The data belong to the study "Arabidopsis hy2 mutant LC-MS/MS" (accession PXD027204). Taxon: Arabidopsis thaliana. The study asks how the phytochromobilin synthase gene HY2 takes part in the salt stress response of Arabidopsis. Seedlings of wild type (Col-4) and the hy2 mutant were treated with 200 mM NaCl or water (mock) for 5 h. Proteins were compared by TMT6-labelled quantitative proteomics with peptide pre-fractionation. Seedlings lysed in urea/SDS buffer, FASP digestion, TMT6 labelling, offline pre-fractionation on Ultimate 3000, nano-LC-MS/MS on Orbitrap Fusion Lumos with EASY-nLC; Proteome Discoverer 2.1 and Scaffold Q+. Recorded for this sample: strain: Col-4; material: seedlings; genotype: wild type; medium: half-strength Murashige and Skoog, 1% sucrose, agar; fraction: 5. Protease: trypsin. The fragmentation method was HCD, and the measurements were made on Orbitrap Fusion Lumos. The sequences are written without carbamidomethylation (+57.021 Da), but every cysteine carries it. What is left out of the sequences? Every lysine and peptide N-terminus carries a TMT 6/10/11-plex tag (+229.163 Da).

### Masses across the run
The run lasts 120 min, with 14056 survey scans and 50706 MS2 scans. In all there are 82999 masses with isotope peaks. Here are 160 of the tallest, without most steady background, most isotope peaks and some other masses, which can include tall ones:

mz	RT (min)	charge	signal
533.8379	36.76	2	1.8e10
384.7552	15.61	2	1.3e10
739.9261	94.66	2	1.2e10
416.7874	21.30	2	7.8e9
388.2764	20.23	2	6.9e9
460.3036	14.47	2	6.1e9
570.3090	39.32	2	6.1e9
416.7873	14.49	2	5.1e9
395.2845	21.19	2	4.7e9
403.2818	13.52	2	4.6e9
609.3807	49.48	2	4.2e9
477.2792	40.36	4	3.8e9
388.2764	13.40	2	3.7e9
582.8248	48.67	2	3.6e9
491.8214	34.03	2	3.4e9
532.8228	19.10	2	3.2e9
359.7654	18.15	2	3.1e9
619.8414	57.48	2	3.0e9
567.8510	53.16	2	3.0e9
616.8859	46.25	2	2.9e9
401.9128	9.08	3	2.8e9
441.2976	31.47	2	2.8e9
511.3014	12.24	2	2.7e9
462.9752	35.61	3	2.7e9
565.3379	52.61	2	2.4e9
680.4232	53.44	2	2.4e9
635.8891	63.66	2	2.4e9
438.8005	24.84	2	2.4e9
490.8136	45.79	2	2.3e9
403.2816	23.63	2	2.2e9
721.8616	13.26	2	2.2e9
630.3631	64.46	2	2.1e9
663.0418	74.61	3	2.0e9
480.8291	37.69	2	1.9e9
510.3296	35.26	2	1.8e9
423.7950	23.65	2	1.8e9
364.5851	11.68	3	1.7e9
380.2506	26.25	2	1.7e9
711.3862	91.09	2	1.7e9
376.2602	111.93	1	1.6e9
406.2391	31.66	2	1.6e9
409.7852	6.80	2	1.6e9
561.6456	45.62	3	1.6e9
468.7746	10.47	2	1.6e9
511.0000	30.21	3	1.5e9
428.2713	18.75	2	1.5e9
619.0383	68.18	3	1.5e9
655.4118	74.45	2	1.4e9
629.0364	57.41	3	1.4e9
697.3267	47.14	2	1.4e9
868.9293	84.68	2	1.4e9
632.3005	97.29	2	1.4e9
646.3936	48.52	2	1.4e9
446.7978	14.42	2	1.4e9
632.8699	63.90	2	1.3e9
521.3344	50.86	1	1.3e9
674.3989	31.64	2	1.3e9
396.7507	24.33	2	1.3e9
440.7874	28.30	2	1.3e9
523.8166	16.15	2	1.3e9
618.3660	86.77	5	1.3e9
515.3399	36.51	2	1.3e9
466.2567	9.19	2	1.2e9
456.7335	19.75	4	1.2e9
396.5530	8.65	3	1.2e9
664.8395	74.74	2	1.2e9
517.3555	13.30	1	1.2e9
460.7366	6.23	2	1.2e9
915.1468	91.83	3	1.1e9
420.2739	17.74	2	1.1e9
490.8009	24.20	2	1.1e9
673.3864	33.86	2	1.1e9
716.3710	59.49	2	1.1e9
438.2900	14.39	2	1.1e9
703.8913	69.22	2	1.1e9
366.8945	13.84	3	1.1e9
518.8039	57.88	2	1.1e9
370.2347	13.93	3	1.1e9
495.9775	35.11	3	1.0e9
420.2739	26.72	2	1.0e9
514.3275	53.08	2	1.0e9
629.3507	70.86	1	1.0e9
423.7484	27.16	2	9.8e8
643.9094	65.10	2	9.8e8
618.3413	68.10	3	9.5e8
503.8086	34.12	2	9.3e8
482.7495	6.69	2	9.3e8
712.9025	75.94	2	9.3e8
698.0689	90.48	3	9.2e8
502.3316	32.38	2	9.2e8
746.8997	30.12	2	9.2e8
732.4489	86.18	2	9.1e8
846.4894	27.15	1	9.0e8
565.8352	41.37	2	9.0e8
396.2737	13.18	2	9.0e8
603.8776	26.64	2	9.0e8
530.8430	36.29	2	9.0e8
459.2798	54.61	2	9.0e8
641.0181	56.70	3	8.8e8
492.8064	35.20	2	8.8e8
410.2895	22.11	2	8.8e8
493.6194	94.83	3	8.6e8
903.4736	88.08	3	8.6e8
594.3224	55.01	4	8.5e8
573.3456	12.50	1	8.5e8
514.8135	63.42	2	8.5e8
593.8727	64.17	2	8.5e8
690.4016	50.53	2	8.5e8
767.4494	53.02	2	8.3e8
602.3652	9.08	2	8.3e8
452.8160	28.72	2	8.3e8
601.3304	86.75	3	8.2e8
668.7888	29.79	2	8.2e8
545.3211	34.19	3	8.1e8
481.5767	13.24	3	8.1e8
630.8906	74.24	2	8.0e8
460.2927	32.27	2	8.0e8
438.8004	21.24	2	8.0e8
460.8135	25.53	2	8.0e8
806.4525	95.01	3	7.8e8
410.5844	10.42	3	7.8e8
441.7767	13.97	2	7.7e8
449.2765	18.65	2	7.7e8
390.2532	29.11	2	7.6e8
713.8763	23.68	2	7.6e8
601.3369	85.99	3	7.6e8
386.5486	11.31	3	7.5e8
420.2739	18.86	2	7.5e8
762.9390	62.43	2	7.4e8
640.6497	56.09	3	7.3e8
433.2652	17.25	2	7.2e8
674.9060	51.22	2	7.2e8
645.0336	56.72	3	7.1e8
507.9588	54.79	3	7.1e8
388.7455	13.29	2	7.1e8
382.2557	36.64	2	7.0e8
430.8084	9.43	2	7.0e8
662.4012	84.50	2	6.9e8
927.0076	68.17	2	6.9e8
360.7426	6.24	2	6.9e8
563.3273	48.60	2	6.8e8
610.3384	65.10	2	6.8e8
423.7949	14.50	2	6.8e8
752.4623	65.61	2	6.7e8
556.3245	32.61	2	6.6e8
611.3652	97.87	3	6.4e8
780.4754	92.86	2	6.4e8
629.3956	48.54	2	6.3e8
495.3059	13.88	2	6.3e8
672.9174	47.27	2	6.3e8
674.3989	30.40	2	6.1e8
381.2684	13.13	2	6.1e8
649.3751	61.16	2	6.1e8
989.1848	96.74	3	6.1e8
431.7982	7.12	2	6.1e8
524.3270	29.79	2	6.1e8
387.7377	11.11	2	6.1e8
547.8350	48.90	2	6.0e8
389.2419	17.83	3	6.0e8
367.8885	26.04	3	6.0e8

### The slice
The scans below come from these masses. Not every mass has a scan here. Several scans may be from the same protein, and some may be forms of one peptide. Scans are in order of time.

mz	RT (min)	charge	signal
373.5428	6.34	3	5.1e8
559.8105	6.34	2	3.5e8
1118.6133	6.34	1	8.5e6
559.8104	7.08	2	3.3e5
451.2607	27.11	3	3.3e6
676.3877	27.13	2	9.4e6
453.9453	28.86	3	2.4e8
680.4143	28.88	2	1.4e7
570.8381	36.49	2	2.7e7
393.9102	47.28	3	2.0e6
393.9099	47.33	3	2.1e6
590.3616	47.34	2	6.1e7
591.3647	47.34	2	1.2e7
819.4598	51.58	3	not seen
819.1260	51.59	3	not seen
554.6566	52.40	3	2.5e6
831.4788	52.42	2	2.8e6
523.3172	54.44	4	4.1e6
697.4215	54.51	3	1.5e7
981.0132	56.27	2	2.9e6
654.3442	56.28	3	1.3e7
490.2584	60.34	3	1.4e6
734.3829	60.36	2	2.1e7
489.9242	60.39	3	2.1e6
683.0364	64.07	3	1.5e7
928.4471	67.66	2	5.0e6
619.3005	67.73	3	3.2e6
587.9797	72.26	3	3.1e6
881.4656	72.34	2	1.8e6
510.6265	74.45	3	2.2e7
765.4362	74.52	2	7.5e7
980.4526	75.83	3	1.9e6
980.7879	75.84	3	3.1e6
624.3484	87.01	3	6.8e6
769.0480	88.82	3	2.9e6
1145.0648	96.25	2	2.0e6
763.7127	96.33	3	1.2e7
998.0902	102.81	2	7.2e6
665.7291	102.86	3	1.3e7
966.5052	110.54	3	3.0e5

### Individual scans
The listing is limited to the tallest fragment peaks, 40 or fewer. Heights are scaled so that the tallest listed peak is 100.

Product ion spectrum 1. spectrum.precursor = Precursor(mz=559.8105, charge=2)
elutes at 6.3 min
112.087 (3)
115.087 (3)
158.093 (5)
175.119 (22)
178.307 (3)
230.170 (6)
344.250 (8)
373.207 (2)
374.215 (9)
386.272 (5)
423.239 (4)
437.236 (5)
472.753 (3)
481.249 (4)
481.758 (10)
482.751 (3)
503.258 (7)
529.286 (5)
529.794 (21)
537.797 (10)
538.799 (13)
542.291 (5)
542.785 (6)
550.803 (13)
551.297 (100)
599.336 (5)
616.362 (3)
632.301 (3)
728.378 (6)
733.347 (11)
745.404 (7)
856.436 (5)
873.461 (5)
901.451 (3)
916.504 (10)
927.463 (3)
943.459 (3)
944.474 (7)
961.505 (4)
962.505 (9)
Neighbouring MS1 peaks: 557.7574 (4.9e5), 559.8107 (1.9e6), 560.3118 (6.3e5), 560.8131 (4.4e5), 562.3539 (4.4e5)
Proposed peptide: RTEEQAR
Chance of being right: 99%
Next best: none
From: Probable ribose-5-phosphate isomerase 3, chloroplastic (RPI3, Q9S726)
Identified fragments:
mz,ion
112.087,immonium R-NH3
158.093,y1-NH3
175.119,y1
230.170,whole tag
373.207,b4++
374.215,y3
386.272,b1
437.236,b5++
472.753,b6++
503.258,y4
550.803,parent-H2O++
551.297,parent-NH3++
599.336,b3-NH3
616.362,b3
632.301,y5
728.378,b4-NH3
733.347,y6
745.404,b4
856.436,b5-NH3
873.461,b5

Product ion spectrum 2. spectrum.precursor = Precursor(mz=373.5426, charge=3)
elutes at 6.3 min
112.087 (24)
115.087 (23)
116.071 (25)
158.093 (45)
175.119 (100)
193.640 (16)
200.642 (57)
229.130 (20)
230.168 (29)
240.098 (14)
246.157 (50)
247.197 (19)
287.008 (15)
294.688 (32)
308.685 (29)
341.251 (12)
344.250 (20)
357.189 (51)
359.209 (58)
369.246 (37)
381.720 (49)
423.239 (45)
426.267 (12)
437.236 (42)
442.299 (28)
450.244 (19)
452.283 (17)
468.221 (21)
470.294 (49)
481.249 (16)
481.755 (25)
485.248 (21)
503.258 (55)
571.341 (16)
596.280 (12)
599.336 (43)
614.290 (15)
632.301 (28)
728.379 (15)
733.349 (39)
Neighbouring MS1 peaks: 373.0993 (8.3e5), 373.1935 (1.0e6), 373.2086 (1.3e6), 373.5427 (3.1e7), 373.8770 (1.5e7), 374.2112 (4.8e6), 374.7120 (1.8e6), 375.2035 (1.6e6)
The same neutral mass as scan 1, at another charge and at about the same time. The peaks in common include that scan's b5++, y1, y4, y5 and y6.
Proposed peptide: RTEEQAR
Chance of being right: 99%
Next best: none
From: Probable ribose-5-phosphate isomerase 3, chloroplastic (RPI3, Q9S726)
Identified fragments:
mz,ion
112.087,immonium R-NH3
158.093,y1-NH3
175.119,y1
193.640,b1++
229.130,y2-NH3
246.157,y2
308.685,b3++
357.189,y3-NH3
437.236,b5++
470.294,b2-NH3
485.248,y4-H2O
503.258,y4
599.336,b3-NH3
614.290,y5-H2O
632.301,y5
728.379,b4-NH3
733.349,y6

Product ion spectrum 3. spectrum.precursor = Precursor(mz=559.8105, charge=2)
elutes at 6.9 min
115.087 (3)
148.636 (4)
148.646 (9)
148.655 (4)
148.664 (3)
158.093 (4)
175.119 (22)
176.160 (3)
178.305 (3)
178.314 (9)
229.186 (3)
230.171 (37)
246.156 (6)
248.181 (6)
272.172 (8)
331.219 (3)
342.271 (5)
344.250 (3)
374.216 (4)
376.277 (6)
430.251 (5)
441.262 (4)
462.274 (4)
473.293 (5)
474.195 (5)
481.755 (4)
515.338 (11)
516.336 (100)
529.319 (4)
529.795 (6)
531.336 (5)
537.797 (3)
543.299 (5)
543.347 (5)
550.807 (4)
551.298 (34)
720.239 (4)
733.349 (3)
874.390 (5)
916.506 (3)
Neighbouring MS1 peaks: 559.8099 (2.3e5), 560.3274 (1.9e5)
Same precursor as scan 1. Recurring here: that scan's y1, y3 and y6.
Proposed peptide: RTEEQAR
Chance of being right: 95%
Next best: none
From: Probable ribose-5-phosphate isomerase 3, chloroplastic (RPI3, Q9S726)
Identified fragments:
mz,ion
158.093,y1-NH3
175.119,y1
230.171,whole tag
246.156,y2
374.216,y3
550.807,parent-H2O++
551.298,parent-NH3++
733.349,y6

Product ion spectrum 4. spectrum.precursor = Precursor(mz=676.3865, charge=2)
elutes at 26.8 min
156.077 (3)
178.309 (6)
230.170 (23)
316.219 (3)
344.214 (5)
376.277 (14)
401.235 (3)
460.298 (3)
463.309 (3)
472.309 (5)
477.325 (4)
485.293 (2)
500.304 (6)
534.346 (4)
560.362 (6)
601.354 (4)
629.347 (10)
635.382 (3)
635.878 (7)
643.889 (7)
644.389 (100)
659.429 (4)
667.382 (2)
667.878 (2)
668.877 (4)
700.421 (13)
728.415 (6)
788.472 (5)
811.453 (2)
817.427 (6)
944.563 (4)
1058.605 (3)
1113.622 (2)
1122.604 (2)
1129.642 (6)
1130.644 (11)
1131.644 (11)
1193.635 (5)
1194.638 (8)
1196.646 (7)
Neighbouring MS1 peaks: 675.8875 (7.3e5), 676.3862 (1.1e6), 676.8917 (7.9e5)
Proposed peptide: NGVEVM(+15.99)TK
Chance of being right: 99%
Next best: none
From: Probable ribose-5-phosphate isomerase 3, chloroplastic (RPI3, Q9S726)
Identified fragments:
mz,ion
230.170,whole tag
316.219,a1
344.214,b1
376.277,y1
401.235,b2
460.298,y2-NH3
472.309,a3
477.325,y2
500.304,b3
560.362,y3-CH4SO
601.354,a4
629.347,b4
644.389,parent-CH4SO++
659.429,y4-CH4SO
667.382,parent-H2O++
667.878,parent-NH3++
700.421,a5
728.415,b5
788.472,y5-CH4SO
811.453,b6-CH4SO
944.563,y7-CH4SO

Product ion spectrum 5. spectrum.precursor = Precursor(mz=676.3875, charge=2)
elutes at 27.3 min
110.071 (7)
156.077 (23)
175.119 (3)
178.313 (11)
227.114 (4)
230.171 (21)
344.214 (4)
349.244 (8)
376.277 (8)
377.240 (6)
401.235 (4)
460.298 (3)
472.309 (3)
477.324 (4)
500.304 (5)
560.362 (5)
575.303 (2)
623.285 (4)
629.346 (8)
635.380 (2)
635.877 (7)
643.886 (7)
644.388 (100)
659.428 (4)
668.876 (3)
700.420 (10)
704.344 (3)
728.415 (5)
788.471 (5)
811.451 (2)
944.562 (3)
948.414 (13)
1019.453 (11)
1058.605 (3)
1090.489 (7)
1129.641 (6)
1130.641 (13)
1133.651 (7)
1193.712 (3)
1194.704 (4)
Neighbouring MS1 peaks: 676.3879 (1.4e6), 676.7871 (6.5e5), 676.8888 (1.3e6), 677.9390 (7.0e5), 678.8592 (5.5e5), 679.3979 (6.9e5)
Same precursor as scan 4. The peaks in common include that scan's b1, b2, b3, b4, b5, y1 and y2.
Proposed peptide: NGVEVM(+15.99)TK
Chance of being right: 90%
Next best: none
From: Probable ribose-5-phosphate isomerase 3, chloroplastic (RPI3, Q9S726)
Identified fragments:
mz,ion
230.171,whole tag
344.214,b1
376.277,y1
401.235,b2
460.298,y2-NH3
472.309,a3
477.324,y2
500.304,b3
560.362,y3-CH4SO
629.346,b4
644.388,parent-CH4SO++
659.428,y4-CH4SO
700.420,a5
728.415,b5
788.471,y5-CH4SO
811.451,b6-CH4SO
944.562,y7-CH4SO

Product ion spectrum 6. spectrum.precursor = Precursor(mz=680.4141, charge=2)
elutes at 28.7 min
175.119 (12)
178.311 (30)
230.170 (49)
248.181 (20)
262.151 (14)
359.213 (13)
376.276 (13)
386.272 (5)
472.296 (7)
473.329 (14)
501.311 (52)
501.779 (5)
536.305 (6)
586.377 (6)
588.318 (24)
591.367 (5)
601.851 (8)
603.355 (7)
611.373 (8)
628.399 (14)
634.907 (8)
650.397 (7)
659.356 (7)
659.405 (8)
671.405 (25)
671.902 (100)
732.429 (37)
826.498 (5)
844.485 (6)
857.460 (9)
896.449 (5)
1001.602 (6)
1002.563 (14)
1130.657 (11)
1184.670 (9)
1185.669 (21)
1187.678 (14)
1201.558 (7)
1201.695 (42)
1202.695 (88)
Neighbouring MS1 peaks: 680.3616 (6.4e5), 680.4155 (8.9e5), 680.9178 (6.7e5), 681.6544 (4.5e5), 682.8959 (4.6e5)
Proposed peptide: EIRPVCK
Chance of being right: 90%
Next best: none
From: DEAD-box ATP-dependent RNA helicase 56 (RH56, Q9LFN6)
Identified fragments:
mz,ion
230.170,whole tag
359.213,b1
376.276,y1
472.296,b2
501.311,y6++
536.305,y2
611.373,b3-NH3
628.399,b3
671.405,parent-H2O++
671.902,parent-NH3++
732.429,y4

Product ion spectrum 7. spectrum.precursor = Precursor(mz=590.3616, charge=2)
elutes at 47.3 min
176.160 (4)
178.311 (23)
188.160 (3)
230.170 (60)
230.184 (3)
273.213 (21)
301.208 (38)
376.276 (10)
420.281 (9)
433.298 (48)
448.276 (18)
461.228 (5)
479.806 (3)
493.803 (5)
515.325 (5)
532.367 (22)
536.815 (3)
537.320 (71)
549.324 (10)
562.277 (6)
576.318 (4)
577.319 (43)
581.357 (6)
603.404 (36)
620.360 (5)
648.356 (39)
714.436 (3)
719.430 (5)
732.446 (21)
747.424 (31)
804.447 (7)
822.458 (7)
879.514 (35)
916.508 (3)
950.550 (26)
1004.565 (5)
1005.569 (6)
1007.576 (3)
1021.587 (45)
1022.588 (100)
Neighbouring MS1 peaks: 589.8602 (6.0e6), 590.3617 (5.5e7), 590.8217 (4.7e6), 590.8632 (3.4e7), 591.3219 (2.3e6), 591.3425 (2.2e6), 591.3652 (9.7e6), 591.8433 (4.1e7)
Proposed peptide: AFEAVGK
Chance of being right: 99%
Next best: none
From: Protein CLMP1 (CLMP1, O48802)
Identified fragments:
mz,ion
230.170,whole tag
273.213,a1
301.208,b1
376.276,y1
420.281,a2
433.298,y2
448.276,b2
532.367,y3
549.324,a3
577.319,b3
581.357,parent-H2O++
603.404,y4
620.360,a4
648.356,b4
714.436,y5-H2O
719.430,a5
732.446,y5
747.424,b5
804.447,b6
879.514,y6

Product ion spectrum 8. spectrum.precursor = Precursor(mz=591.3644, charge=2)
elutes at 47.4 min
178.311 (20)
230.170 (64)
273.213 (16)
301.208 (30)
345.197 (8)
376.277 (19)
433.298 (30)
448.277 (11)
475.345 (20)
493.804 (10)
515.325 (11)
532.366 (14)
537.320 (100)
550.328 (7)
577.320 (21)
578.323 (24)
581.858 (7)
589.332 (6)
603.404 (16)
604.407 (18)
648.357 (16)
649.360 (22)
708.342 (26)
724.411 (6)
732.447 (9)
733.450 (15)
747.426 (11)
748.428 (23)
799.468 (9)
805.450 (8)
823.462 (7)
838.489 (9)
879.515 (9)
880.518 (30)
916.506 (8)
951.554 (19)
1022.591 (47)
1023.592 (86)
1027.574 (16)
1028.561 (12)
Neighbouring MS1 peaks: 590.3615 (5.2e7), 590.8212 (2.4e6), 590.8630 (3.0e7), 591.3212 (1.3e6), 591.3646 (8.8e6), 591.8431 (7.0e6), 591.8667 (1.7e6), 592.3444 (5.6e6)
Proposed peptide: AFEAVGK isolated at M+2
Chance of being right: 99%
Next best: none
From: Protein CLMP1 (CLMP1, O48802)
Identified fragments:
mz,ion
230.170,whole tag
273.213,a1
301.208,b1
376.277,y1
433.298,y2
448.277,b2
532.366,y3
577.320,b3
578.323,b3 M+1
603.404,y4
604.407,y4 M+1
648.357,b4
649.360,b4 M+1
732.447,y5
733.450,y5 M+1
747.426,b5
748.428,b5 M+1
879.515,y6
880.518,y6 M+1

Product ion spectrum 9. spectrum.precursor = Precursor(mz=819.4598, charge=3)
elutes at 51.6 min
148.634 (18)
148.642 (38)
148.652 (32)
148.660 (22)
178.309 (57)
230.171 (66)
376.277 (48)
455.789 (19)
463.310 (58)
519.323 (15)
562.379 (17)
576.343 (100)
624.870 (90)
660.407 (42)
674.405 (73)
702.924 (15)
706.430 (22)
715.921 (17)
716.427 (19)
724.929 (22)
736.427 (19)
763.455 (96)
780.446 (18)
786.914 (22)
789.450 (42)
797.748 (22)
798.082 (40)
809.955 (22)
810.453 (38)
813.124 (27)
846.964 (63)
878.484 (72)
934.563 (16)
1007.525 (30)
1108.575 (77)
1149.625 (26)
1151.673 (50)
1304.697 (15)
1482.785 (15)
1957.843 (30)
Proposed peptide: VERPQVVNPVTEN(+0.98)GGSVSK isolated at M+1
Chance of being right: 90%
Next best: none
From: Protein CLMP1 (CLMP1, O48802)
Identified fragments:
mz,ion
230.171,whole tag
376.277,y1
463.310,y2
519.323,b7++
562.379,y3
576.343,b8++
624.870,b9++
674.405,b10++
706.430,y5
715.921,b11-H2O++
716.427,b11-H2O++ M+1
724.929,b11++
763.455,y6
780.446,b12-H2O++
789.450,b12++
813.124,parent-H2O+++
846.964,b13++
878.484,y7
1007.525,y8
1108.575,y9
1151.673,b8
1304.697,y11

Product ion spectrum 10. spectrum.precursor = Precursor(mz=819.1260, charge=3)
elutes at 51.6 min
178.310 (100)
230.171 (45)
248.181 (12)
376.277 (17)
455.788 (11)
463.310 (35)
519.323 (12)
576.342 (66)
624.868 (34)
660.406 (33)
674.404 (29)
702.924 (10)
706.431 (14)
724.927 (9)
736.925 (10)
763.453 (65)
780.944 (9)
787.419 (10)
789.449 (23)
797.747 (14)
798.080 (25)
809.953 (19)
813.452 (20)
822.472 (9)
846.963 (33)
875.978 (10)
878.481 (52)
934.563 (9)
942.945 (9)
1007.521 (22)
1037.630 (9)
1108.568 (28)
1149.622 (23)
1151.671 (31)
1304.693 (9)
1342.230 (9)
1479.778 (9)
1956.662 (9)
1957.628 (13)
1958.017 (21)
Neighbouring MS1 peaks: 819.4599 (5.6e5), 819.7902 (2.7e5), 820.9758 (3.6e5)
Proposed peptide: VERPQVVNPVTEN(+0.98)GGSVSK
Chance of being right: 99%
Next best: none
From: Protein CLMP1 (CLMP1, O48802)
Identified fragments:
mz,ion
230.171,whole tag
376.277,y1
463.310,y2
519.323,b7++
576.342,b8++
624.868,b9++
674.404,b10++
706.431,y5
724.927,b11++
763.453,y6
789.449,b12++
813.452,parent-NH3+++
822.472,b5-NH3
846.963,b13++
878.481,y7
1007.521,y8
1037.630,b7
1108.568,y9
1151.671,b8
1304.693,y11

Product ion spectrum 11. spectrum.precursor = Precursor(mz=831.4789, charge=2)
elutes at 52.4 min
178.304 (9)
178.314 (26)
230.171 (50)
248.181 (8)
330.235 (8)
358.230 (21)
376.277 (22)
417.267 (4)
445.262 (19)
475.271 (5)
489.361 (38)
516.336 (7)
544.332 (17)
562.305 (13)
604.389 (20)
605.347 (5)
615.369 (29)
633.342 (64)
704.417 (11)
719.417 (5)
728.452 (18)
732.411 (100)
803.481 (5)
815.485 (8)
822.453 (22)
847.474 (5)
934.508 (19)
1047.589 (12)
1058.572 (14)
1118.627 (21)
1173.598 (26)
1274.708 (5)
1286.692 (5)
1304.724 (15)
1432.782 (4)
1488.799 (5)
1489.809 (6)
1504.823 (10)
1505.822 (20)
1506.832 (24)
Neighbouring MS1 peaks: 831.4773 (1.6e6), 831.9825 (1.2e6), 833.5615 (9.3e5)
Proposed peptide: QSVALSQDDLK
Chance of being right: 99%
Next best: none
From: Probable ribose-5-phosphate isomerase 3, chloroplastic (RPI3, Q9S726)
Identified fragments:
mz,ion
230.171,whole tag
330.235,a1
358.230,b1
376.277,y1
417.267,a2
445.262,b2
489.361,y2
516.336,a3
544.332,b3
604.389,y3
615.369,b4
719.417,y4
728.452,b5
815.485,b6
847.474,y5
934.508,y6
1047.589,y7
1058.572,b8
1118.627,y8
1173.598,b9
1286.692,b10
1304.724,y10

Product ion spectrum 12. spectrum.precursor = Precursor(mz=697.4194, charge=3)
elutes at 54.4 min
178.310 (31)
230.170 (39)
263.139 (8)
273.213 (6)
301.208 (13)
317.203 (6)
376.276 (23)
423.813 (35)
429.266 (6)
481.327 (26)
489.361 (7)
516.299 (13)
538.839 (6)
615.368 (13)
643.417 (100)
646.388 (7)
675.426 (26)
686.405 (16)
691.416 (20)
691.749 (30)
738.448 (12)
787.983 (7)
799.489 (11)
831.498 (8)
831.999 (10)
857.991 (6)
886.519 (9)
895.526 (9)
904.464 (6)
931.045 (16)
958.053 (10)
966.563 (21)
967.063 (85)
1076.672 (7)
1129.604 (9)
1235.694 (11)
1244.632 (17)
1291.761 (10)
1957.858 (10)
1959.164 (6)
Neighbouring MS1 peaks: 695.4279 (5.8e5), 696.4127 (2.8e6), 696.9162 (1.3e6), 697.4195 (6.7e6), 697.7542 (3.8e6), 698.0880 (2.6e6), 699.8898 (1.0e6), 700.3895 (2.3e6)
Proposed peptide: AQSVALSQDDLKK
Chance of being right: 99%
Next best: none
From: Probable ribose-5-phosphate isomerase 3, chloroplastic (RPI3, Q9S726)
Identified fragments:
mz,ion
230.170,whole tag
273.213,a1
301.208,b1
376.276,y1
423.813,y3++
429.266,b2
481.327,y4++
516.299,b3
538.839,y5++
615.368,b4
646.388,y7++
686.405,b5
691.416,parent-H2O+++
691.749,parent-NH3+++
738.448,y9++
787.983,y10++
799.489,b6
831.498,y11++
831.999,y11++ M+1
857.991,b12++
886.519,b7
895.526,y12++
1076.672,y5
1129.604,b9
1244.632,b10
1291.761,y7

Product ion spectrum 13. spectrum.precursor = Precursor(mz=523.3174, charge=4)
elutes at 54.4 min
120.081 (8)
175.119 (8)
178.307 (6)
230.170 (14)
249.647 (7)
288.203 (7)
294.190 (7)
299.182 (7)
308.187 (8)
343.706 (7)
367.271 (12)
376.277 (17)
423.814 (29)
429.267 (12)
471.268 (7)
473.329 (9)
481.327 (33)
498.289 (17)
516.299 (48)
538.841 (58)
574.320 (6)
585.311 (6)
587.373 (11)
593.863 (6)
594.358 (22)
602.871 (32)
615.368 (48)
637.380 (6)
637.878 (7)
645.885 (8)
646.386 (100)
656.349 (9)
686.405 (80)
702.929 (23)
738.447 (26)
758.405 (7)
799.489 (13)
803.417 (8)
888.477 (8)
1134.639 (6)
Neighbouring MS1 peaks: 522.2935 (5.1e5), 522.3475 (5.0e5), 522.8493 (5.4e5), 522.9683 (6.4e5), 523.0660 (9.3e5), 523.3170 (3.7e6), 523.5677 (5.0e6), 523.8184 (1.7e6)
The same neutral mass as scan 12, at another charge and at about the same time. Recurring here: scan 12's b5, b6, y1, y3++, y4++, y5++, y7++ and y9++.
Proposed peptide: AQSVALSQDDLKK
Chance of being right: 99%
Next best: none
From: Probable ribose-5-phosphate isomerase 3, chloroplastic (RPI3, Q9S726)
Identified fragments:
mz,ion
230.170,whole tag
367.271,y2++
376.277,y1
423.814,y3++
429.267,b2
481.327,y4++
498.289,b3-H2O
516.299,b3
538.841,y5++
587.373,a4
593.863,y6-H2O++
594.358,y6-NH3++
602.871,y6++
615.368,b4
637.380,y7-H2O++
637.878,y7-NH3++
646.386,y7++
686.405,b5
702.929,y8++
738.447,y9++
799.489,b6

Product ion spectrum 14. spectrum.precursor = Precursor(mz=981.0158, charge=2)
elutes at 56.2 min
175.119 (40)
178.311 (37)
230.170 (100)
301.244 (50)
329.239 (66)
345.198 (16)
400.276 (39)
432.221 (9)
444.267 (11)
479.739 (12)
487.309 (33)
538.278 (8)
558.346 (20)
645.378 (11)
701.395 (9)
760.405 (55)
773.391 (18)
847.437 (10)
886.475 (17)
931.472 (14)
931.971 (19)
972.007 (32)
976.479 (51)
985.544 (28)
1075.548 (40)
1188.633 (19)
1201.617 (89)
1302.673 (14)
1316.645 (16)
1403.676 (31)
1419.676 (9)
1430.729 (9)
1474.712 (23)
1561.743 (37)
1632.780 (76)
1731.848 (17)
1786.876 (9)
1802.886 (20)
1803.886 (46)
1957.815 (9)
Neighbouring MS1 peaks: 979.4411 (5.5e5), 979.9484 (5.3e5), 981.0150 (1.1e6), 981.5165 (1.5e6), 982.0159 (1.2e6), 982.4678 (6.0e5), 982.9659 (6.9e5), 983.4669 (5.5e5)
Proposed peptide: VASASDSEVLNQVQER
Chance of being right: 99%
Next best: none
From: DEAD-box ATP-dependent RNA helicase 56 (RH56, Q9LFN6) (or a close relative)
Identified fragments:
mz,ion
175.119,y1
230.170,whole tag
301.244,a1
329.239,b1
400.276,b2
432.221,y3
487.309,b3
558.346,b4
645.378,b5
760.405,b6
773.391,y6
847.437,b7
886.475,y7
972.007,parent-H2O++
976.479,b8
985.544,y8
1075.548,b9
1188.633,b10
1201.617,y10
1302.673,b11
1316.645,y11
1403.676,y12
1430.729,b12
1474.712,y13
1561.743,y14
1632.780,y15

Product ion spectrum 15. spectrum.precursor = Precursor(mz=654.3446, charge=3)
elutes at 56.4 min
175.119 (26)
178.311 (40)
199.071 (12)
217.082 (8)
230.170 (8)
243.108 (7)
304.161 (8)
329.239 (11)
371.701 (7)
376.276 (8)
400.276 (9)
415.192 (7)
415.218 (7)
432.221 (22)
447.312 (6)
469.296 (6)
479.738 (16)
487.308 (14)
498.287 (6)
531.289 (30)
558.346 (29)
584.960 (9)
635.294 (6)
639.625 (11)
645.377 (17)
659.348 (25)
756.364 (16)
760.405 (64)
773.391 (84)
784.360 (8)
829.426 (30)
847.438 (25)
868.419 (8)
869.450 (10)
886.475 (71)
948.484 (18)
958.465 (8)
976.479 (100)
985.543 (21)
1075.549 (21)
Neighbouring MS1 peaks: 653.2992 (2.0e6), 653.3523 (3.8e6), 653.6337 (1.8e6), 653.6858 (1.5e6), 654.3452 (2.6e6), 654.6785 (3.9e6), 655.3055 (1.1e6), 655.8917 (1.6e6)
The same neutral mass as scan 14, in a different charge state and at about the same time. Shared peaks include that scan's b7, b8, b9, y1, y3, y6, y7 and y8.
Proposed peptide: VASASDSEVLNQVQER
Chance of being right: 99%
Next best: none
From: DEAD-box ATP-dependent RNA helicase 56 (RH56, Q9LFN6) (or a close relative)
Identified fragments:
mz,ion
175.119,y1
199.071,int(SE-H2O)
217.082,int(SE)
230.170,whole tag
243.108,int(NQ)
304.161,y2
329.239,b1
400.276,b2
415.192,y3-NH3
432.221,y3
469.296,b3-H2O
487.308,b3
531.289,y4
558.346,b4
645.377,b5
659.348,y5
756.364,y6-NH3
760.405,b6
773.391,y6
829.426,b7-H2O
847.438,b7
869.450,y7-NH3
886.475,y7
948.484,a8
958.465,b8-H2O
976.479,b8
985.543,y8
1075.549,b9

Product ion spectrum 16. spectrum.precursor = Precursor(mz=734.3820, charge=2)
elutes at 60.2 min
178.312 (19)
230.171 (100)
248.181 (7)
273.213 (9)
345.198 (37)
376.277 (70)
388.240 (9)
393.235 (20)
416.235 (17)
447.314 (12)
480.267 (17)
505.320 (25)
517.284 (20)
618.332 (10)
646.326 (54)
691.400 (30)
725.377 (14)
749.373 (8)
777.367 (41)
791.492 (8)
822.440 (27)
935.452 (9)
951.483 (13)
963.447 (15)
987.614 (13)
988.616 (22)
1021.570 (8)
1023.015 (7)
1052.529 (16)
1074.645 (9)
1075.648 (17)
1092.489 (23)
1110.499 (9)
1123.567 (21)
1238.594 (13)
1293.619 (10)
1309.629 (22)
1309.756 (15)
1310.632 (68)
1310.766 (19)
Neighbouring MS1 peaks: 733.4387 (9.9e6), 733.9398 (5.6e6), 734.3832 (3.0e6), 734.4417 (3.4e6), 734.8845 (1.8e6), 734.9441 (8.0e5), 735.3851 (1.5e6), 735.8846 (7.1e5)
Proposed peptide: DATEMWEK
Chance of being right: 99%
Next best: none
From: Protein CLMP1 (CLMP1, O48802)
Identified fragments:
mz,ion
230.171,whole tag
345.198,b1
376.277,y1
388.240,a2
416.235,b2
505.320,y2
517.284,b3
618.332,a4
646.326,b4
691.400,y3
725.377,parent-H2O++
749.373,a5
777.367,b5
822.440,y4
935.452,a6
951.483,y5
963.447,b6
1052.529,y6
1092.489,b7
1123.567,y7

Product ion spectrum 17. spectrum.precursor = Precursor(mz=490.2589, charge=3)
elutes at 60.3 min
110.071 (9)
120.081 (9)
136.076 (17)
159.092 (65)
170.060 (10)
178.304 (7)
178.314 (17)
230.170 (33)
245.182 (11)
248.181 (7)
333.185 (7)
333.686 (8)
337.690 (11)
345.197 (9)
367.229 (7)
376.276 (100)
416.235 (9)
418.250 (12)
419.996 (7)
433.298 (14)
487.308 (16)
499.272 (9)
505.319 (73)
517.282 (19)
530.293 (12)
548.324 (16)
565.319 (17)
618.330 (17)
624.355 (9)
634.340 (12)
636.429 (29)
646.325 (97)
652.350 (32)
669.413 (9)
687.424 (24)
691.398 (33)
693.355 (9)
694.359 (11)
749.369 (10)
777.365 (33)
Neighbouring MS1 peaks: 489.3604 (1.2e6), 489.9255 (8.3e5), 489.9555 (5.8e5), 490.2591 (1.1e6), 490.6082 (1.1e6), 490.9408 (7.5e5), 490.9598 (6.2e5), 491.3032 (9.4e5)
Proposed peptide: DATEMWEK isolated at M+1
Chance of being right: 99%
Next best: none
From: Protein CLMP1 (CLMP1, O48802)
Identified fragments:
mz,ion
159.092,immonium W
230.170,whole tag
337.690,y3-NH3++
345.197,b1
376.276,y1
416.235,b2
487.308,y2-H2O
499.272,b3-H2O
505.319,y2
517.282,b3
618.330,a4
646.325,b4
691.398,y3
749.369,a5
777.365,b5

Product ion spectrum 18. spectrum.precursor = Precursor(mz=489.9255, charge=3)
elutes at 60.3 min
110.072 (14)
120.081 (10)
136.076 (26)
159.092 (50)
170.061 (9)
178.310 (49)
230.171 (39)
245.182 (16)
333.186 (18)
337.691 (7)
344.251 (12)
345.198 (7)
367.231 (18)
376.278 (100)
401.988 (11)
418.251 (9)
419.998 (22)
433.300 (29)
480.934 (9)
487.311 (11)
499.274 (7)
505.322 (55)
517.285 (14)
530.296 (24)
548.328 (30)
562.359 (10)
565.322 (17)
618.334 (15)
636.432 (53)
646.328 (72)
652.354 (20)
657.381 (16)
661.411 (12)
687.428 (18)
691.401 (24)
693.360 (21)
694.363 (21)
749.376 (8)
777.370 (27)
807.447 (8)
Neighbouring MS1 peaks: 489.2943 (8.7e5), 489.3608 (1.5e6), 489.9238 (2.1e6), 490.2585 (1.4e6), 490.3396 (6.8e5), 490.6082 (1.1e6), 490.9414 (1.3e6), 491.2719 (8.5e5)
Same neutral mass as scan 16, at another charge and at about the same time. The peaks in common include that scan's b1, b3, b4, b5, y1, y2 and y3.
Proposed peptide: DATEMWEK
Chance of being right: 99%
Next best: none
From: Protein CLMP1 (CLMP1, O48802)
Identified fragments:
mz,ion
159.092,immonium W
230.171,whole tag
337.691,y3-NH3++
345.198,b1
376.278,y1
487.311,y2-H2O
499.274,b3-H2O
505.322,y2
517.285,b3
618.334,a4
646.328,b4
691.401,y3
749.376,a5
777.370,b5

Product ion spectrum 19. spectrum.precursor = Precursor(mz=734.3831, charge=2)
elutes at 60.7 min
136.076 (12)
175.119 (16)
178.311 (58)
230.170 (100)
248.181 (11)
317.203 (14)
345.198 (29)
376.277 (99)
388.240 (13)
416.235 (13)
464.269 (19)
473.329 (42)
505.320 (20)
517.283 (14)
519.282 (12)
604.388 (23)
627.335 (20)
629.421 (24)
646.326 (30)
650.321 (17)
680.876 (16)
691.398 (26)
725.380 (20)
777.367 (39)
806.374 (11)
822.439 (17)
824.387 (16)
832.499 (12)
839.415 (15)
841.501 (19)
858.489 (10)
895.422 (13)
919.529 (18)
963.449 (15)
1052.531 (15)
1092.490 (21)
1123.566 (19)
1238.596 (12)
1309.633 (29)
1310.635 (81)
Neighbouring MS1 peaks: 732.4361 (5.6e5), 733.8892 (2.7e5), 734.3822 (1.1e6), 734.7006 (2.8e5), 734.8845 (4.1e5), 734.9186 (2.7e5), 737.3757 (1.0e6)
Same precursor as scan 16. The peaks in common include scan 16's b6, b7, y1, y2, y3, y4, y6 and y7.
Proposed peptide: DATEMWEK
Chance of being right: 99%
Next best: none
From: Protein CLMP1 (CLMP1, O48802)
Identified fragments:
mz,ion
230.170,whole tag
317.203,a1
345.198,b1
376.277,y1
388.240,a2
416.235,b2
505.320,y2
517.283,b3
646.326,b4
691.398,y3
725.380,parent-H2O++
777.367,b5
822.439,y4
963.449,b6
1052.531,y6
1092.490,b7
1123.566,y7

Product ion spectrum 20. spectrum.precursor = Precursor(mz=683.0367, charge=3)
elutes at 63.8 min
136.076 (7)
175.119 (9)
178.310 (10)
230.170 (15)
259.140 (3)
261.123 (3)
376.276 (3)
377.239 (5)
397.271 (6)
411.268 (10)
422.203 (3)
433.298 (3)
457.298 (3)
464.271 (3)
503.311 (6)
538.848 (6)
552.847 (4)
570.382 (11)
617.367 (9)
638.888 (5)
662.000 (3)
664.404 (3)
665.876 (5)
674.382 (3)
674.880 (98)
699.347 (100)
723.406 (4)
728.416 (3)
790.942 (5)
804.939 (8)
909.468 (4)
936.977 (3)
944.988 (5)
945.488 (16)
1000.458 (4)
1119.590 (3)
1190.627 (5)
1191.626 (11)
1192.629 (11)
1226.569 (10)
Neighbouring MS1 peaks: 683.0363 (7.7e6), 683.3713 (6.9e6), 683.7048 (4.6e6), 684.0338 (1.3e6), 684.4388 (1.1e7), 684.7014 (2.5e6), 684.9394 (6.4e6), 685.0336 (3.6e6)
Proposed peptide: FSKPSVEDPYYTR
Chance of being right: 99%
Next best: none
From: Chloroplastic import inner membrane translocase subunit HP30-2 (HP30-2, Q9FLT9)
Identified fragments:
mz,ion
136.076,immonium Y
175.119,y1
230.170,whole tag
259.140,y2-NH3
261.123,int(PY)
377.239,b1
411.268,b3++
422.203,y3-NH3
464.271,b2
503.311,b5++
552.847,b6++
617.367,b7++
665.876,b8-H2O++
674.880,b8++
699.347,y5
723.406,b9++
804.939,b10++
1226.569,y10

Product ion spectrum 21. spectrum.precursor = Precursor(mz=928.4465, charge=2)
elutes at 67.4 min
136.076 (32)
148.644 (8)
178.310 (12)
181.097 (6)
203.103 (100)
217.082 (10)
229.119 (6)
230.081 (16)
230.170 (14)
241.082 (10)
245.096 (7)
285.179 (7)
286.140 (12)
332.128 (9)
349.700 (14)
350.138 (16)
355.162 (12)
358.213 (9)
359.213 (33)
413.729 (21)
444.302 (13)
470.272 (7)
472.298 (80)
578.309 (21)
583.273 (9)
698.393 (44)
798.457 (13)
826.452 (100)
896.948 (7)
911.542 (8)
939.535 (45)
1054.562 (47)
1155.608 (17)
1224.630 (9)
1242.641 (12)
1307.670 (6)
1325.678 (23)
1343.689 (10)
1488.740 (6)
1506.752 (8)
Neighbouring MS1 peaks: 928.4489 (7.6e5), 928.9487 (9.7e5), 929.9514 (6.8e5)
Proposed peptide: ELPEQIDTSTYM(+15.99)PS
Chance of being right: 99%
Next best: none
From: DEAD-box ATP-dependent RNA helicase 56 (RH56, Q9LFN6) (or a close relative)
Identified fragments:
mz,ion
136.076,immonium Y
203.103,y2
217.082,int(DT)
229.119,int(ID)
230.170,whole tag
245.096,int(M(+15.99)P)
286.140,y3-CH4SO
332.128,y3-H2O
350.138,y3
355.162,int(PEQ)
359.213,b1
444.302,a2
472.298,b2
583.273,int(PEQID)
698.393,b4
798.457,a5
826.452,b5
911.542,a6
939.535,b6
1054.562,b7
1155.608,b8
1224.630,b9-H2O
1242.641,b9
1325.678,b10-H2O
1343.689,b10
1488.740,b11-H2O
1506.752,b11

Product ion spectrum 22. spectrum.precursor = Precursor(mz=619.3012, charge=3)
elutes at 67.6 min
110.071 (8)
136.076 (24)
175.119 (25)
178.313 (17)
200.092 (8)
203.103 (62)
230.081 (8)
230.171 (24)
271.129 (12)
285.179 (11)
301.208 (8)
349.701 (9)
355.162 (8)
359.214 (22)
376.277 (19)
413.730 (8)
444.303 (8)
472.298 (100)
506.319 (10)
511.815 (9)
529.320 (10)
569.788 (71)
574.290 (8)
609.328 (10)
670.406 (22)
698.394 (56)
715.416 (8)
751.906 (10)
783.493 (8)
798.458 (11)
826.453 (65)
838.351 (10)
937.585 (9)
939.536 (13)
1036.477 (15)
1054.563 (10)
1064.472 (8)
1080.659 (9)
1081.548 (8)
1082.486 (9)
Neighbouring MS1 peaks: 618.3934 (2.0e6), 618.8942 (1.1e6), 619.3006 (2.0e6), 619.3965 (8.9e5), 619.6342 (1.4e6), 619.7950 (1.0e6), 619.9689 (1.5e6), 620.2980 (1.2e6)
The same neutral mass as scan 21, at another charge and at about the same time. Recurring here: that scan's b1, b2, b4, b5, b6, b7 and y2.
Proposed peptide: ELPEQIDTSTYM(+15.99)PS
Chance of being right: 99%
Next best: none
From: DEAD-box ATP-dependent RNA helicase 56 (RH56, Q9LFN6) (or a close relative)
Identified fragments:
mz,ion
136.076,immonium Y
203.103,y2
230.171,whole tag
355.162,int(PEQ)
359.214,b1
444.303,a2
472.298,b2
698.394,b4
798.458,a5
826.453,b5
939.536,b6
1054.563,b7

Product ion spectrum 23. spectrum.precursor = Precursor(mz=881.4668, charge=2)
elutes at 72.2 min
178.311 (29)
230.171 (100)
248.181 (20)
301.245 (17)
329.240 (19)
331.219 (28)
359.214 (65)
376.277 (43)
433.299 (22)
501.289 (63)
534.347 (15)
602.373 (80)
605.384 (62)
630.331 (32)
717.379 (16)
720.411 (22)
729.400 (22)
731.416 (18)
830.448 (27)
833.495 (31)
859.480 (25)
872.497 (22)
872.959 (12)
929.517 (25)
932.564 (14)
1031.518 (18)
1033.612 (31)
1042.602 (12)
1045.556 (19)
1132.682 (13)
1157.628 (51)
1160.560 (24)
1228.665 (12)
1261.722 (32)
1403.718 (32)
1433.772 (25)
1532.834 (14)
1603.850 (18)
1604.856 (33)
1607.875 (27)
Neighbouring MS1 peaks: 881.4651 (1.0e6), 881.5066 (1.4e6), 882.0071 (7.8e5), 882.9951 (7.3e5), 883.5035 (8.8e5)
Proposed peptide: EPNFWQEPEK
Chance of being right: 99%
Next best: none
From: Probable protein phosphatase 2C 39 (At3g15260, Q9LDA7)
Identified fragments:
mz,ion
230.171,whole tag
331.219,a1
359.214,b1
376.277,y1
602.373,y3
717.379,b4
731.416,y4
859.480,y5
872.959,parent-NH3++
1031.518,b6
1045.556,y6
1160.560,b7
1403.718,y9
Likely also present: VGDEVTVLDATGK (2+, m/z 881.51): y2 433.299, b3 501.289, y3 534.347, y4 605.384, b4 630.331, y5 720.411, b5 729.400, b6 830.448, y6 833.495, b7 929.517, y7 932.564, y8 1033.612, b8 1042.602, y9 1132.682, b9 1157.628, b10 1228.665, y10 1261.722, y12 1433.772

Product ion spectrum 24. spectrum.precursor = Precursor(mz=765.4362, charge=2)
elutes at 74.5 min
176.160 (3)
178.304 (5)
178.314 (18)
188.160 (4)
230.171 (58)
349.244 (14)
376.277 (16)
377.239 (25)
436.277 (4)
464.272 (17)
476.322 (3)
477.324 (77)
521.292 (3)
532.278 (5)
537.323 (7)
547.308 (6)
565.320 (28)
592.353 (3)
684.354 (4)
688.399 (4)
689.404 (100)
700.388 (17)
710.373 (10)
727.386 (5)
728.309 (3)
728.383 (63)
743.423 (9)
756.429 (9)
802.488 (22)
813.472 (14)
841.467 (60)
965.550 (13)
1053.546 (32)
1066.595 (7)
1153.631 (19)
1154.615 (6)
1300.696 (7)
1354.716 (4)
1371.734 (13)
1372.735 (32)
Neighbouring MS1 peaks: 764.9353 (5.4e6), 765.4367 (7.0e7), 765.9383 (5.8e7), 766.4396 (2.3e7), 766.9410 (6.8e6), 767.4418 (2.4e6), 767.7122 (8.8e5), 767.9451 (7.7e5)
Proposed peptide: FSTYLPDTK
Chance of being right: 99%
Next best: none
From: DEAD-box ATP-dependent RNA helicase 56 (RH56, Q9LFN6)
Identified fragments:
mz,ion
230.171,whole tag
349.244,a1
376.277,y1
377.239,b1
436.277,a2
464.272,b2
477.324,y2
537.323,a3
547.308,b3-H2O
565.320,b3
592.353,y3
689.404,y4
700.388,a4
710.373,b4-H2O
728.383,b4
756.429,parent-H2O++
802.488,y5
813.472,a5
841.467,b5
965.550,y6
1053.546,b7
1066.595,y7
1153.631,y8

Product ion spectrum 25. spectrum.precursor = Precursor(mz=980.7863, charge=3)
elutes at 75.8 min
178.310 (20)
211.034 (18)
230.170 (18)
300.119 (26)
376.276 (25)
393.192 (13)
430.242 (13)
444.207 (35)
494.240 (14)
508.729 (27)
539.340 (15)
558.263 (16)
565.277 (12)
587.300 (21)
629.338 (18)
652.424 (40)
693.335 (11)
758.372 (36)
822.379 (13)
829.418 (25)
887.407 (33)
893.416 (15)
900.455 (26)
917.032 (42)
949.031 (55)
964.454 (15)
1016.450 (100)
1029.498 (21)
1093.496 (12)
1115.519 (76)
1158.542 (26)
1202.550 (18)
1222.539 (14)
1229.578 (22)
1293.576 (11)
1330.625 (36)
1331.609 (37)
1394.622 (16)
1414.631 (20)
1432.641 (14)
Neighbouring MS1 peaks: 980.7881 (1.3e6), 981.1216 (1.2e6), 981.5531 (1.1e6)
Proposed peptide: QGGDGNEEVSETITAEEAAEQATAM(+15.99)R isolated at M+1
Chance of being right: 99%
Next best: none
From: Protein CLMP1 (CLMP1, O48802)
Identified fragments:
mz,ion
230.170,whole tag
393.192,y3
430.242,y4-CH4SO
494.240,y4
565.277,y5
587.300,b4
629.338,y6-CH4SO
693.335,y6
822.379,y7
829.418,y8-CH4SO
887.407,b7
893.416,y8
900.455,y9-CH4SO
964.454,y9
1016.450,b8
1029.498,y10-CH4SO
1093.496,y10
1115.519,b9
1158.542,y11-CH4SO
1202.550,b10
1222.539,y11
1229.578,y12-CH4SO
1293.576,y12
1330.625,y13-CH4SO
1394.622,y13
1414.631,b12-H2O
1432.641,b12

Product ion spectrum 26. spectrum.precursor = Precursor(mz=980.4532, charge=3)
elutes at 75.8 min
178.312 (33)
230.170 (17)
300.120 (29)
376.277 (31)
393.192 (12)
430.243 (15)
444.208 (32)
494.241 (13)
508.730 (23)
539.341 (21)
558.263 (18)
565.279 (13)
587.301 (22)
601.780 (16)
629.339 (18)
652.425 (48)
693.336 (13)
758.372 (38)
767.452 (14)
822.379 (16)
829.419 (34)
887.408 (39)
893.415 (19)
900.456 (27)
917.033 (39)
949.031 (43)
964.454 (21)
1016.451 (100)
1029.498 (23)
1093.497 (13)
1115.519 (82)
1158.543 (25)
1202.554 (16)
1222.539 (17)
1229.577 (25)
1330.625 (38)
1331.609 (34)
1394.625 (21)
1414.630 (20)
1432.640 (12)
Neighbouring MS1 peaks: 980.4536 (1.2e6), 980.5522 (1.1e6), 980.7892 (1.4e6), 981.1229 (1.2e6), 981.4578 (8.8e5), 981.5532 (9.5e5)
Proposed peptide: QGGDGNEEVSETITAEEAAEQATAM(+15.99)R
Chance of being right: 99%
Next best: none
From: Protein CLMP1 (CLMP1, O48802)
Identified fragments:
mz,ion
230.170,whole tag
393.192,y3
430.243,y4-CH4SO
494.241,y4
565.279,y5
587.301,b4
629.339,y6-CH4SO
693.336,y6
758.372,b6
822.379,y7
829.419,y8-CH4SO
887.408,b7
893.415,y8
900.456,y9-CH4SO
964.454,y9
1016.451,b8
1029.498,y10-CH4SO
1093.497,y10
1115.519,b9
1158.543,y11-CH4SO
1202.554,b10
1222.539,y11
1229.577,y12-CH4SO
1330.625,y13-CH4SO
1394.625,y13
1414.630,b12-H2O
1432.640,b12

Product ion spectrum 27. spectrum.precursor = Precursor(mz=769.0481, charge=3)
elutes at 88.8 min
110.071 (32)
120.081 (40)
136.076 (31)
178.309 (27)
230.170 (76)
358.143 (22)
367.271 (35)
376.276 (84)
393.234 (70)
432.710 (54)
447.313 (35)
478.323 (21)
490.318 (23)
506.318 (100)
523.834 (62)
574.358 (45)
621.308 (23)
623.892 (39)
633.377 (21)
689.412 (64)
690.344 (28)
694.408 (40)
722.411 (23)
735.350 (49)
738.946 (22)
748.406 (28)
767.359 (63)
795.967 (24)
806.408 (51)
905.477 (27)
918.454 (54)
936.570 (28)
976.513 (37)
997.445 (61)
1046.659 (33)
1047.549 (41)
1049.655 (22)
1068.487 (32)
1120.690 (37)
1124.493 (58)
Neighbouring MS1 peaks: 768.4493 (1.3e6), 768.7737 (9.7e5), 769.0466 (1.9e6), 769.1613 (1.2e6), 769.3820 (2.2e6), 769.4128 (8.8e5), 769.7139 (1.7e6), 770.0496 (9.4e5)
Proposed peptide: no confident match

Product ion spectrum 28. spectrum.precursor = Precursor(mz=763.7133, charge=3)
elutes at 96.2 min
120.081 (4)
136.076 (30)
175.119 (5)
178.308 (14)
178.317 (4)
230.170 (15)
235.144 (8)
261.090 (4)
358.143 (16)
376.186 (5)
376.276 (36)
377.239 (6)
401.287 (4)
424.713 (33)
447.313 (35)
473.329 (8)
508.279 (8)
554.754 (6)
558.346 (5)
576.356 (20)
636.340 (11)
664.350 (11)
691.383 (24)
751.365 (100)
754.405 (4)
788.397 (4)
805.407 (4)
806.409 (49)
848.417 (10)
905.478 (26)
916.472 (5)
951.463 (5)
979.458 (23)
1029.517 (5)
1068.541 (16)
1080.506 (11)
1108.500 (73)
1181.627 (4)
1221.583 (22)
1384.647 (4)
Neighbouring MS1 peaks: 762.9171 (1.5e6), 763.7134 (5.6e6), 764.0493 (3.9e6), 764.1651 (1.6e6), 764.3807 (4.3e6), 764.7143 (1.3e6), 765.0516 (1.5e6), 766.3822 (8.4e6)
Proposed peptide: FMQDPMEIYVDDEAK
Chance of being right: 99%
Next best: none
From: DEAD-box ATP-dependent RNA helicase 56 (RH56, Q9LFN6)
Identified fragments:
mz,ion
120.081,immonium F
136.076,immonium Y
230.170,whole tag
261.090,int(ME)
358.143,int(PME)
376.276,y1
377.239,b1
447.313,y2
508.279,b2
558.346,y3-H2O
576.356,y3
636.340,b3
691.383,y4
751.365,b4
788.397,y5-H2O
806.409,y5
848.417,b5
905.478,y6
951.463,a6
979.458,b6
1068.541,y7
1080.506,a7
1108.500,b7
1181.627,y8
1221.583,b8
1384.647,b9

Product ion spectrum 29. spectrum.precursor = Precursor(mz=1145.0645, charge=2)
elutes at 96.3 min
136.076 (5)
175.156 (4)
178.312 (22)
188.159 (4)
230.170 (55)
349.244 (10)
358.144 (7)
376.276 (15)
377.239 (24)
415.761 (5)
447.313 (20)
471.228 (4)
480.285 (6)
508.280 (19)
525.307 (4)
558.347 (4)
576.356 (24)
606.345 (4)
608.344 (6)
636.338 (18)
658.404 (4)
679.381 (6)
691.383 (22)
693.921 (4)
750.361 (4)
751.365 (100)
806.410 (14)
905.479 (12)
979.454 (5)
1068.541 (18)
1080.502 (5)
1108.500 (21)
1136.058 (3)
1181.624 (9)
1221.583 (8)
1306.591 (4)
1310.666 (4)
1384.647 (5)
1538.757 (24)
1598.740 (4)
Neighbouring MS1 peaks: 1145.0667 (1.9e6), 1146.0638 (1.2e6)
The same neutral mass as scan 28, at another charge and at about the same time. The peaks in common include that scan's y1, y2, y3, y4, y5, y6, y7 and y8.
Proposed peptide: FMQDPMEIYVDDEAK
Chance of being right: 99%
Next best: none
From: DEAD-box ATP-dependent RNA helicase 56 (RH56, Q9LFN6)
Identified fragments:
mz,ion
136.076,immonium Y
230.170,whole tag
349.244,a1
358.144,int(PME)
376.276,y1
377.239,b1
447.313,y2
471.228,int(PMEI)
480.285,a2
508.280,b2
558.347,y3-H2O
576.356,y3
608.344,a3
636.338,b3
691.383,y4
751.365,b4
806.410,y5
905.479,y6
979.454,b6
1068.541,y7
1080.502,a7
1108.500,b7
1136.058,parent-H2O++
1181.624,y8
1221.583,b8
1310.666,y9
1384.647,b9
1538.757,y11
1598.740,b11

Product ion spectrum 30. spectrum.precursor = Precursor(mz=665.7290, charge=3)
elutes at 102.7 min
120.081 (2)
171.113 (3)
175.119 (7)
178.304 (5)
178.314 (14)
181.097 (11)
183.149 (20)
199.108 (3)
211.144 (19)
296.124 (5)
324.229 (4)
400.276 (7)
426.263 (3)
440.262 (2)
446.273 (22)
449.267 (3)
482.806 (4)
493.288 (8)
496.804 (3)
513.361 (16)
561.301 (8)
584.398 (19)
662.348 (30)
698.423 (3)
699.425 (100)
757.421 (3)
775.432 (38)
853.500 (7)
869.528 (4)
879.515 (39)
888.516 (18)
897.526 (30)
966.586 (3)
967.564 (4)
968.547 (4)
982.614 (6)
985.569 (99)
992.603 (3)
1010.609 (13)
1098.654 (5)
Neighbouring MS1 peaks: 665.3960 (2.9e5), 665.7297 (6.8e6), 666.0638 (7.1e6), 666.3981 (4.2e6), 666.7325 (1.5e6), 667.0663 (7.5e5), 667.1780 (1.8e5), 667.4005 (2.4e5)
Proposed peptide: GLLADPTLPLLTDSALR
Chance of being right: 99%
Next best: none
From: Chloroplastic import inner membrane translocase subunit HP30-2 (HP30-2, Q9FLT9)
Identified fragments:
mz,ion
171.113,int(PT-CO)
175.119,y1
181.097,int(PT-H2O)
183.149,int(LP-CO)
199.108,int(PT)
211.144,int(LP)
324.229,int(LPL)
400.276,b2
446.273,y4
493.288,y9++
513.361,b3
561.301,y5
584.398,b4
662.348,y6
699.425,b5
757.421,y7-H2O
775.432,y7
869.528,a7
879.515,b7-H2O
888.516,y8
897.526,b7
967.564,y9-H2O
968.547,y9-NH3
982.614,a8
985.569,y9
992.603,b8-H2O
1010.609,b8
1098.654,y10

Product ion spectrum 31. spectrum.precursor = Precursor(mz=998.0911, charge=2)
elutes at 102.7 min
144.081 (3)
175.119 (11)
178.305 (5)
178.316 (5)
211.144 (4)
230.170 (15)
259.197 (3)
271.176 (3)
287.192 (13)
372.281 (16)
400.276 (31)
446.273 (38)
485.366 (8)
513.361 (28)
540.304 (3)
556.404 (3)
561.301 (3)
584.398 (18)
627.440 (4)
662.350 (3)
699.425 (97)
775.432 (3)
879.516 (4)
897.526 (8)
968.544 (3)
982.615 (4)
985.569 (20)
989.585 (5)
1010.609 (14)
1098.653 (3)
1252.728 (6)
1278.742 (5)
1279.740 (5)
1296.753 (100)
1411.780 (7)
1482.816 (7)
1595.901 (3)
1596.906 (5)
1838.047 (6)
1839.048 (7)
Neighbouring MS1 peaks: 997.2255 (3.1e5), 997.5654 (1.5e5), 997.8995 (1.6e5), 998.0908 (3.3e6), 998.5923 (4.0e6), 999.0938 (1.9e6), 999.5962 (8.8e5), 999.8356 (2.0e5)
The same neutral mass as scan 30, at another charge and at about the same time. Shared peaks include that scan's b8, y1, y4, y5, y6, y7, y9 and y10.
Proposed peptide: GLLADPTLPLLTDSALR
Chance of being right: 99%
Next best: none
From: Chloroplastic import inner membrane translocase subunit HP30-2 (HP30-2, Q9FLT9)
Identified fragments:
mz,ion
175.119,y1
211.144,int(LP)
230.170,whole tag
259.197,a1
271.176,y2-NH3
287.192,b1
372.281,a2
400.276,b2
446.273,y4
485.366,a3
513.361,b3
540.304,int(PLLTD)
556.404,a4
561.301,y5
584.398,b4
662.350,y6
699.425,b5
775.432,y7
879.516,b7-H2O
897.526,b7
968.544,y9-NH3
982.615,a8
985.569,y9
989.585,parent-NH3++
1010.609,b8
1098.653,y10
1278.742,y12-H2O
1279.740,y12-H2O M+1
1296.753,y12
1411.780,y13
1482.816,y14
1595.901,y15
1596.906,y15 M+1

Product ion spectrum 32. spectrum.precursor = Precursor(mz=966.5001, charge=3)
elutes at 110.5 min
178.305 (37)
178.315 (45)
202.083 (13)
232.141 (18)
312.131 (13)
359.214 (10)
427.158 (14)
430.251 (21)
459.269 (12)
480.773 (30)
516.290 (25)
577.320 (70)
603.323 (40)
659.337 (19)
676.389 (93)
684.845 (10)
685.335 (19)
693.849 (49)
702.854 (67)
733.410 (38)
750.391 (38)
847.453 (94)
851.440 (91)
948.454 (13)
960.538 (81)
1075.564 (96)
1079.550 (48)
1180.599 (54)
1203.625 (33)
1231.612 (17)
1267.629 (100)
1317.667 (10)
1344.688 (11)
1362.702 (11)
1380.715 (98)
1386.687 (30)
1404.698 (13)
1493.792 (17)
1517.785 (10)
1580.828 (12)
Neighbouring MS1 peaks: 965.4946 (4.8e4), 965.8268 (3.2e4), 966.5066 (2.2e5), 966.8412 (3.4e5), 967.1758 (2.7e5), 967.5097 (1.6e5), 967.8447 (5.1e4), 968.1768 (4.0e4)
Proposed peptide: EAFVGNLDQNSILSTLDTFSGGGIGR
Chance of being right: 99%
Next best: none
From: Preprotein translocase subunit SCY1, chloroplastic (SCY1, Q38885)
Identified fragments:
mz,ion
202.083,int(NS)
232.141,y2
359.214,b1
430.251,b2
459.269,y5
516.290,y6
577.320,b3
603.323,y7
676.389,b4
733.410,b5
750.391,y8
847.453,b6
851.440,y9
948.454,y10-H2O
960.538,b7
1075.564,b8
1079.550,y11
1180.599,y12
1203.625,b9
1267.629,y13
1317.667,b10
1362.702,y14-H2O
1380.715,y14
1386.687,b11-H2O
1404.698,b11
1493.792,y15
1517.785,b12
1580.828,y16

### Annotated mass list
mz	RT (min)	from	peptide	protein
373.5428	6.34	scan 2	RTEEQAR	RPI3
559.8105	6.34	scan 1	RTEEQAR	RPI3
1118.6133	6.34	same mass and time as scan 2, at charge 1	RTEEQAR	RPI3
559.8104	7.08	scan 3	RTEEQAR	RPI3
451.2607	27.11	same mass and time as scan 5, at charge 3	NGVEVM(+15.99)TK	RPI3
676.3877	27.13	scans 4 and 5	NGVEVM(+15.99)TK	RPI3
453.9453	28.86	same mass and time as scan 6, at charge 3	EIRPVCK	RH56
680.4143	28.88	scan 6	EIRPVCK	RH56
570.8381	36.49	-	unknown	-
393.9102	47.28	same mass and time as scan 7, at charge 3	AFEAVGK	CLMP1
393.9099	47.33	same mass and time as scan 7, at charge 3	AFEAVGK	CLMP1
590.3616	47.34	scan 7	AFEAVGK	CLMP1
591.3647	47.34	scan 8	AFEAVGK isolated at M+2	CLMP1
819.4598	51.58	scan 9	VERPQVVNPVTEN(+0.98)GGSVSK isolated at M+1	CLMP1
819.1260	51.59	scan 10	VERPQVVNPVTEN(+0.98)GGSVSK	CLMP1
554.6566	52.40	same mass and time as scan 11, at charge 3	QSVALSQDDLK	RPI3
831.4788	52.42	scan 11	QSVALSQDDLK	RPI3
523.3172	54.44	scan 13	AQSVALSQDDLKK	RPI3
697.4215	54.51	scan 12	AQSVALSQDDLKK	RPI3
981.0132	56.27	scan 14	VASASDSEVLNQVQER	RH56 (or a close relative)
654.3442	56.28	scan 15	VASASDSEVLNQVQER	RH56 (or a close relative)
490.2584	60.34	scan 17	DATEMWEK isolated at M+1	CLMP1
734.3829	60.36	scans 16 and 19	DATEMWEK	CLMP1
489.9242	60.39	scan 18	DATEMWEK	CLMP1
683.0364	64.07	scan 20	FSKPSVEDPYYTR	HP30-2
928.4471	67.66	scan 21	ELPEQIDTSTYM(+15.99)PS	RH56 (or a close relative)
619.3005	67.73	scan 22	ELPEQIDTSTYM(+15.99)PS	RH56 (or a close relative)
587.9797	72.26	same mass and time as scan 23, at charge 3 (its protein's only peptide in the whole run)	EPNFWQEPEK	At3g15260 (rests on one peptide)
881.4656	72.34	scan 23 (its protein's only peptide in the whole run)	EPNFWQEPEK	At3g15260 (rests on one peptide)
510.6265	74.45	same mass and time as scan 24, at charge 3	FSTYLPDTK	RH56
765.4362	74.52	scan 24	FSTYLPDTK	RH56
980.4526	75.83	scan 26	QGGDGNEEVSETITAEEAAEQATAM(+15.99)R	CLMP1
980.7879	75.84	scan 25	QGGDGNEEVSETITAEEAAEQATAM(+15.99)R isolated at M+1	CLMP1
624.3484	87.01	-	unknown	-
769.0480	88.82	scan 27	unknown	-
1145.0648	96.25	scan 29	FMQDPMEIYVDDEAK	RH56
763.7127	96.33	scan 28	FMQDPMEIYVDDEAK	RH56
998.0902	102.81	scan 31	GLLADPTLPLLTDSALR	HP30-2
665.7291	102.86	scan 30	GLLADPTLPLLTDSALR	HP30-2
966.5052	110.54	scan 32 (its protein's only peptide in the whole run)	EAFVGNLDQNSILSTLDTFSGGGIGR	SCY1 (rests on one peptide)

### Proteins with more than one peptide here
- Scans 1, 2, 3, 4, 5, 11, 12 and 13: 4 peptides of Probable ribose-5-phosphate isomerase 3, chloroplastic (RPI3, Q9S726). These scans cover residues 38-50, 101-107 and 269-276 of its 276 residues.
- Scans 6, 14, 15, 21, 22, 24, 28 and 29: 5 peptides of DEAD-box ATP-dependent RNA helicase 56 (RH56, Q9LFN6). These scans cover residues 137-145, 235-241, 243-257, 392-407 and 414-427 of its 427 residues. 2 of the peptides could also come from a close relative.
- Scans 7, 8, 9, 10, 16, 17, 18, 19, 25 and 26: 4 peptides of Protein CLMP1 (CLMP1, O48802). These scans cover residues 134-140, 231-249, 620-627 and 654-679 of its 751 residues.
- Scans 20, 30 and 31: 2 peptides of Chloroplastic import inner membrane translocase subunit HP30-2 (HP30-2, Q9FLT9). These scans cover residues 181-193 and 213-229 of its 259 residues.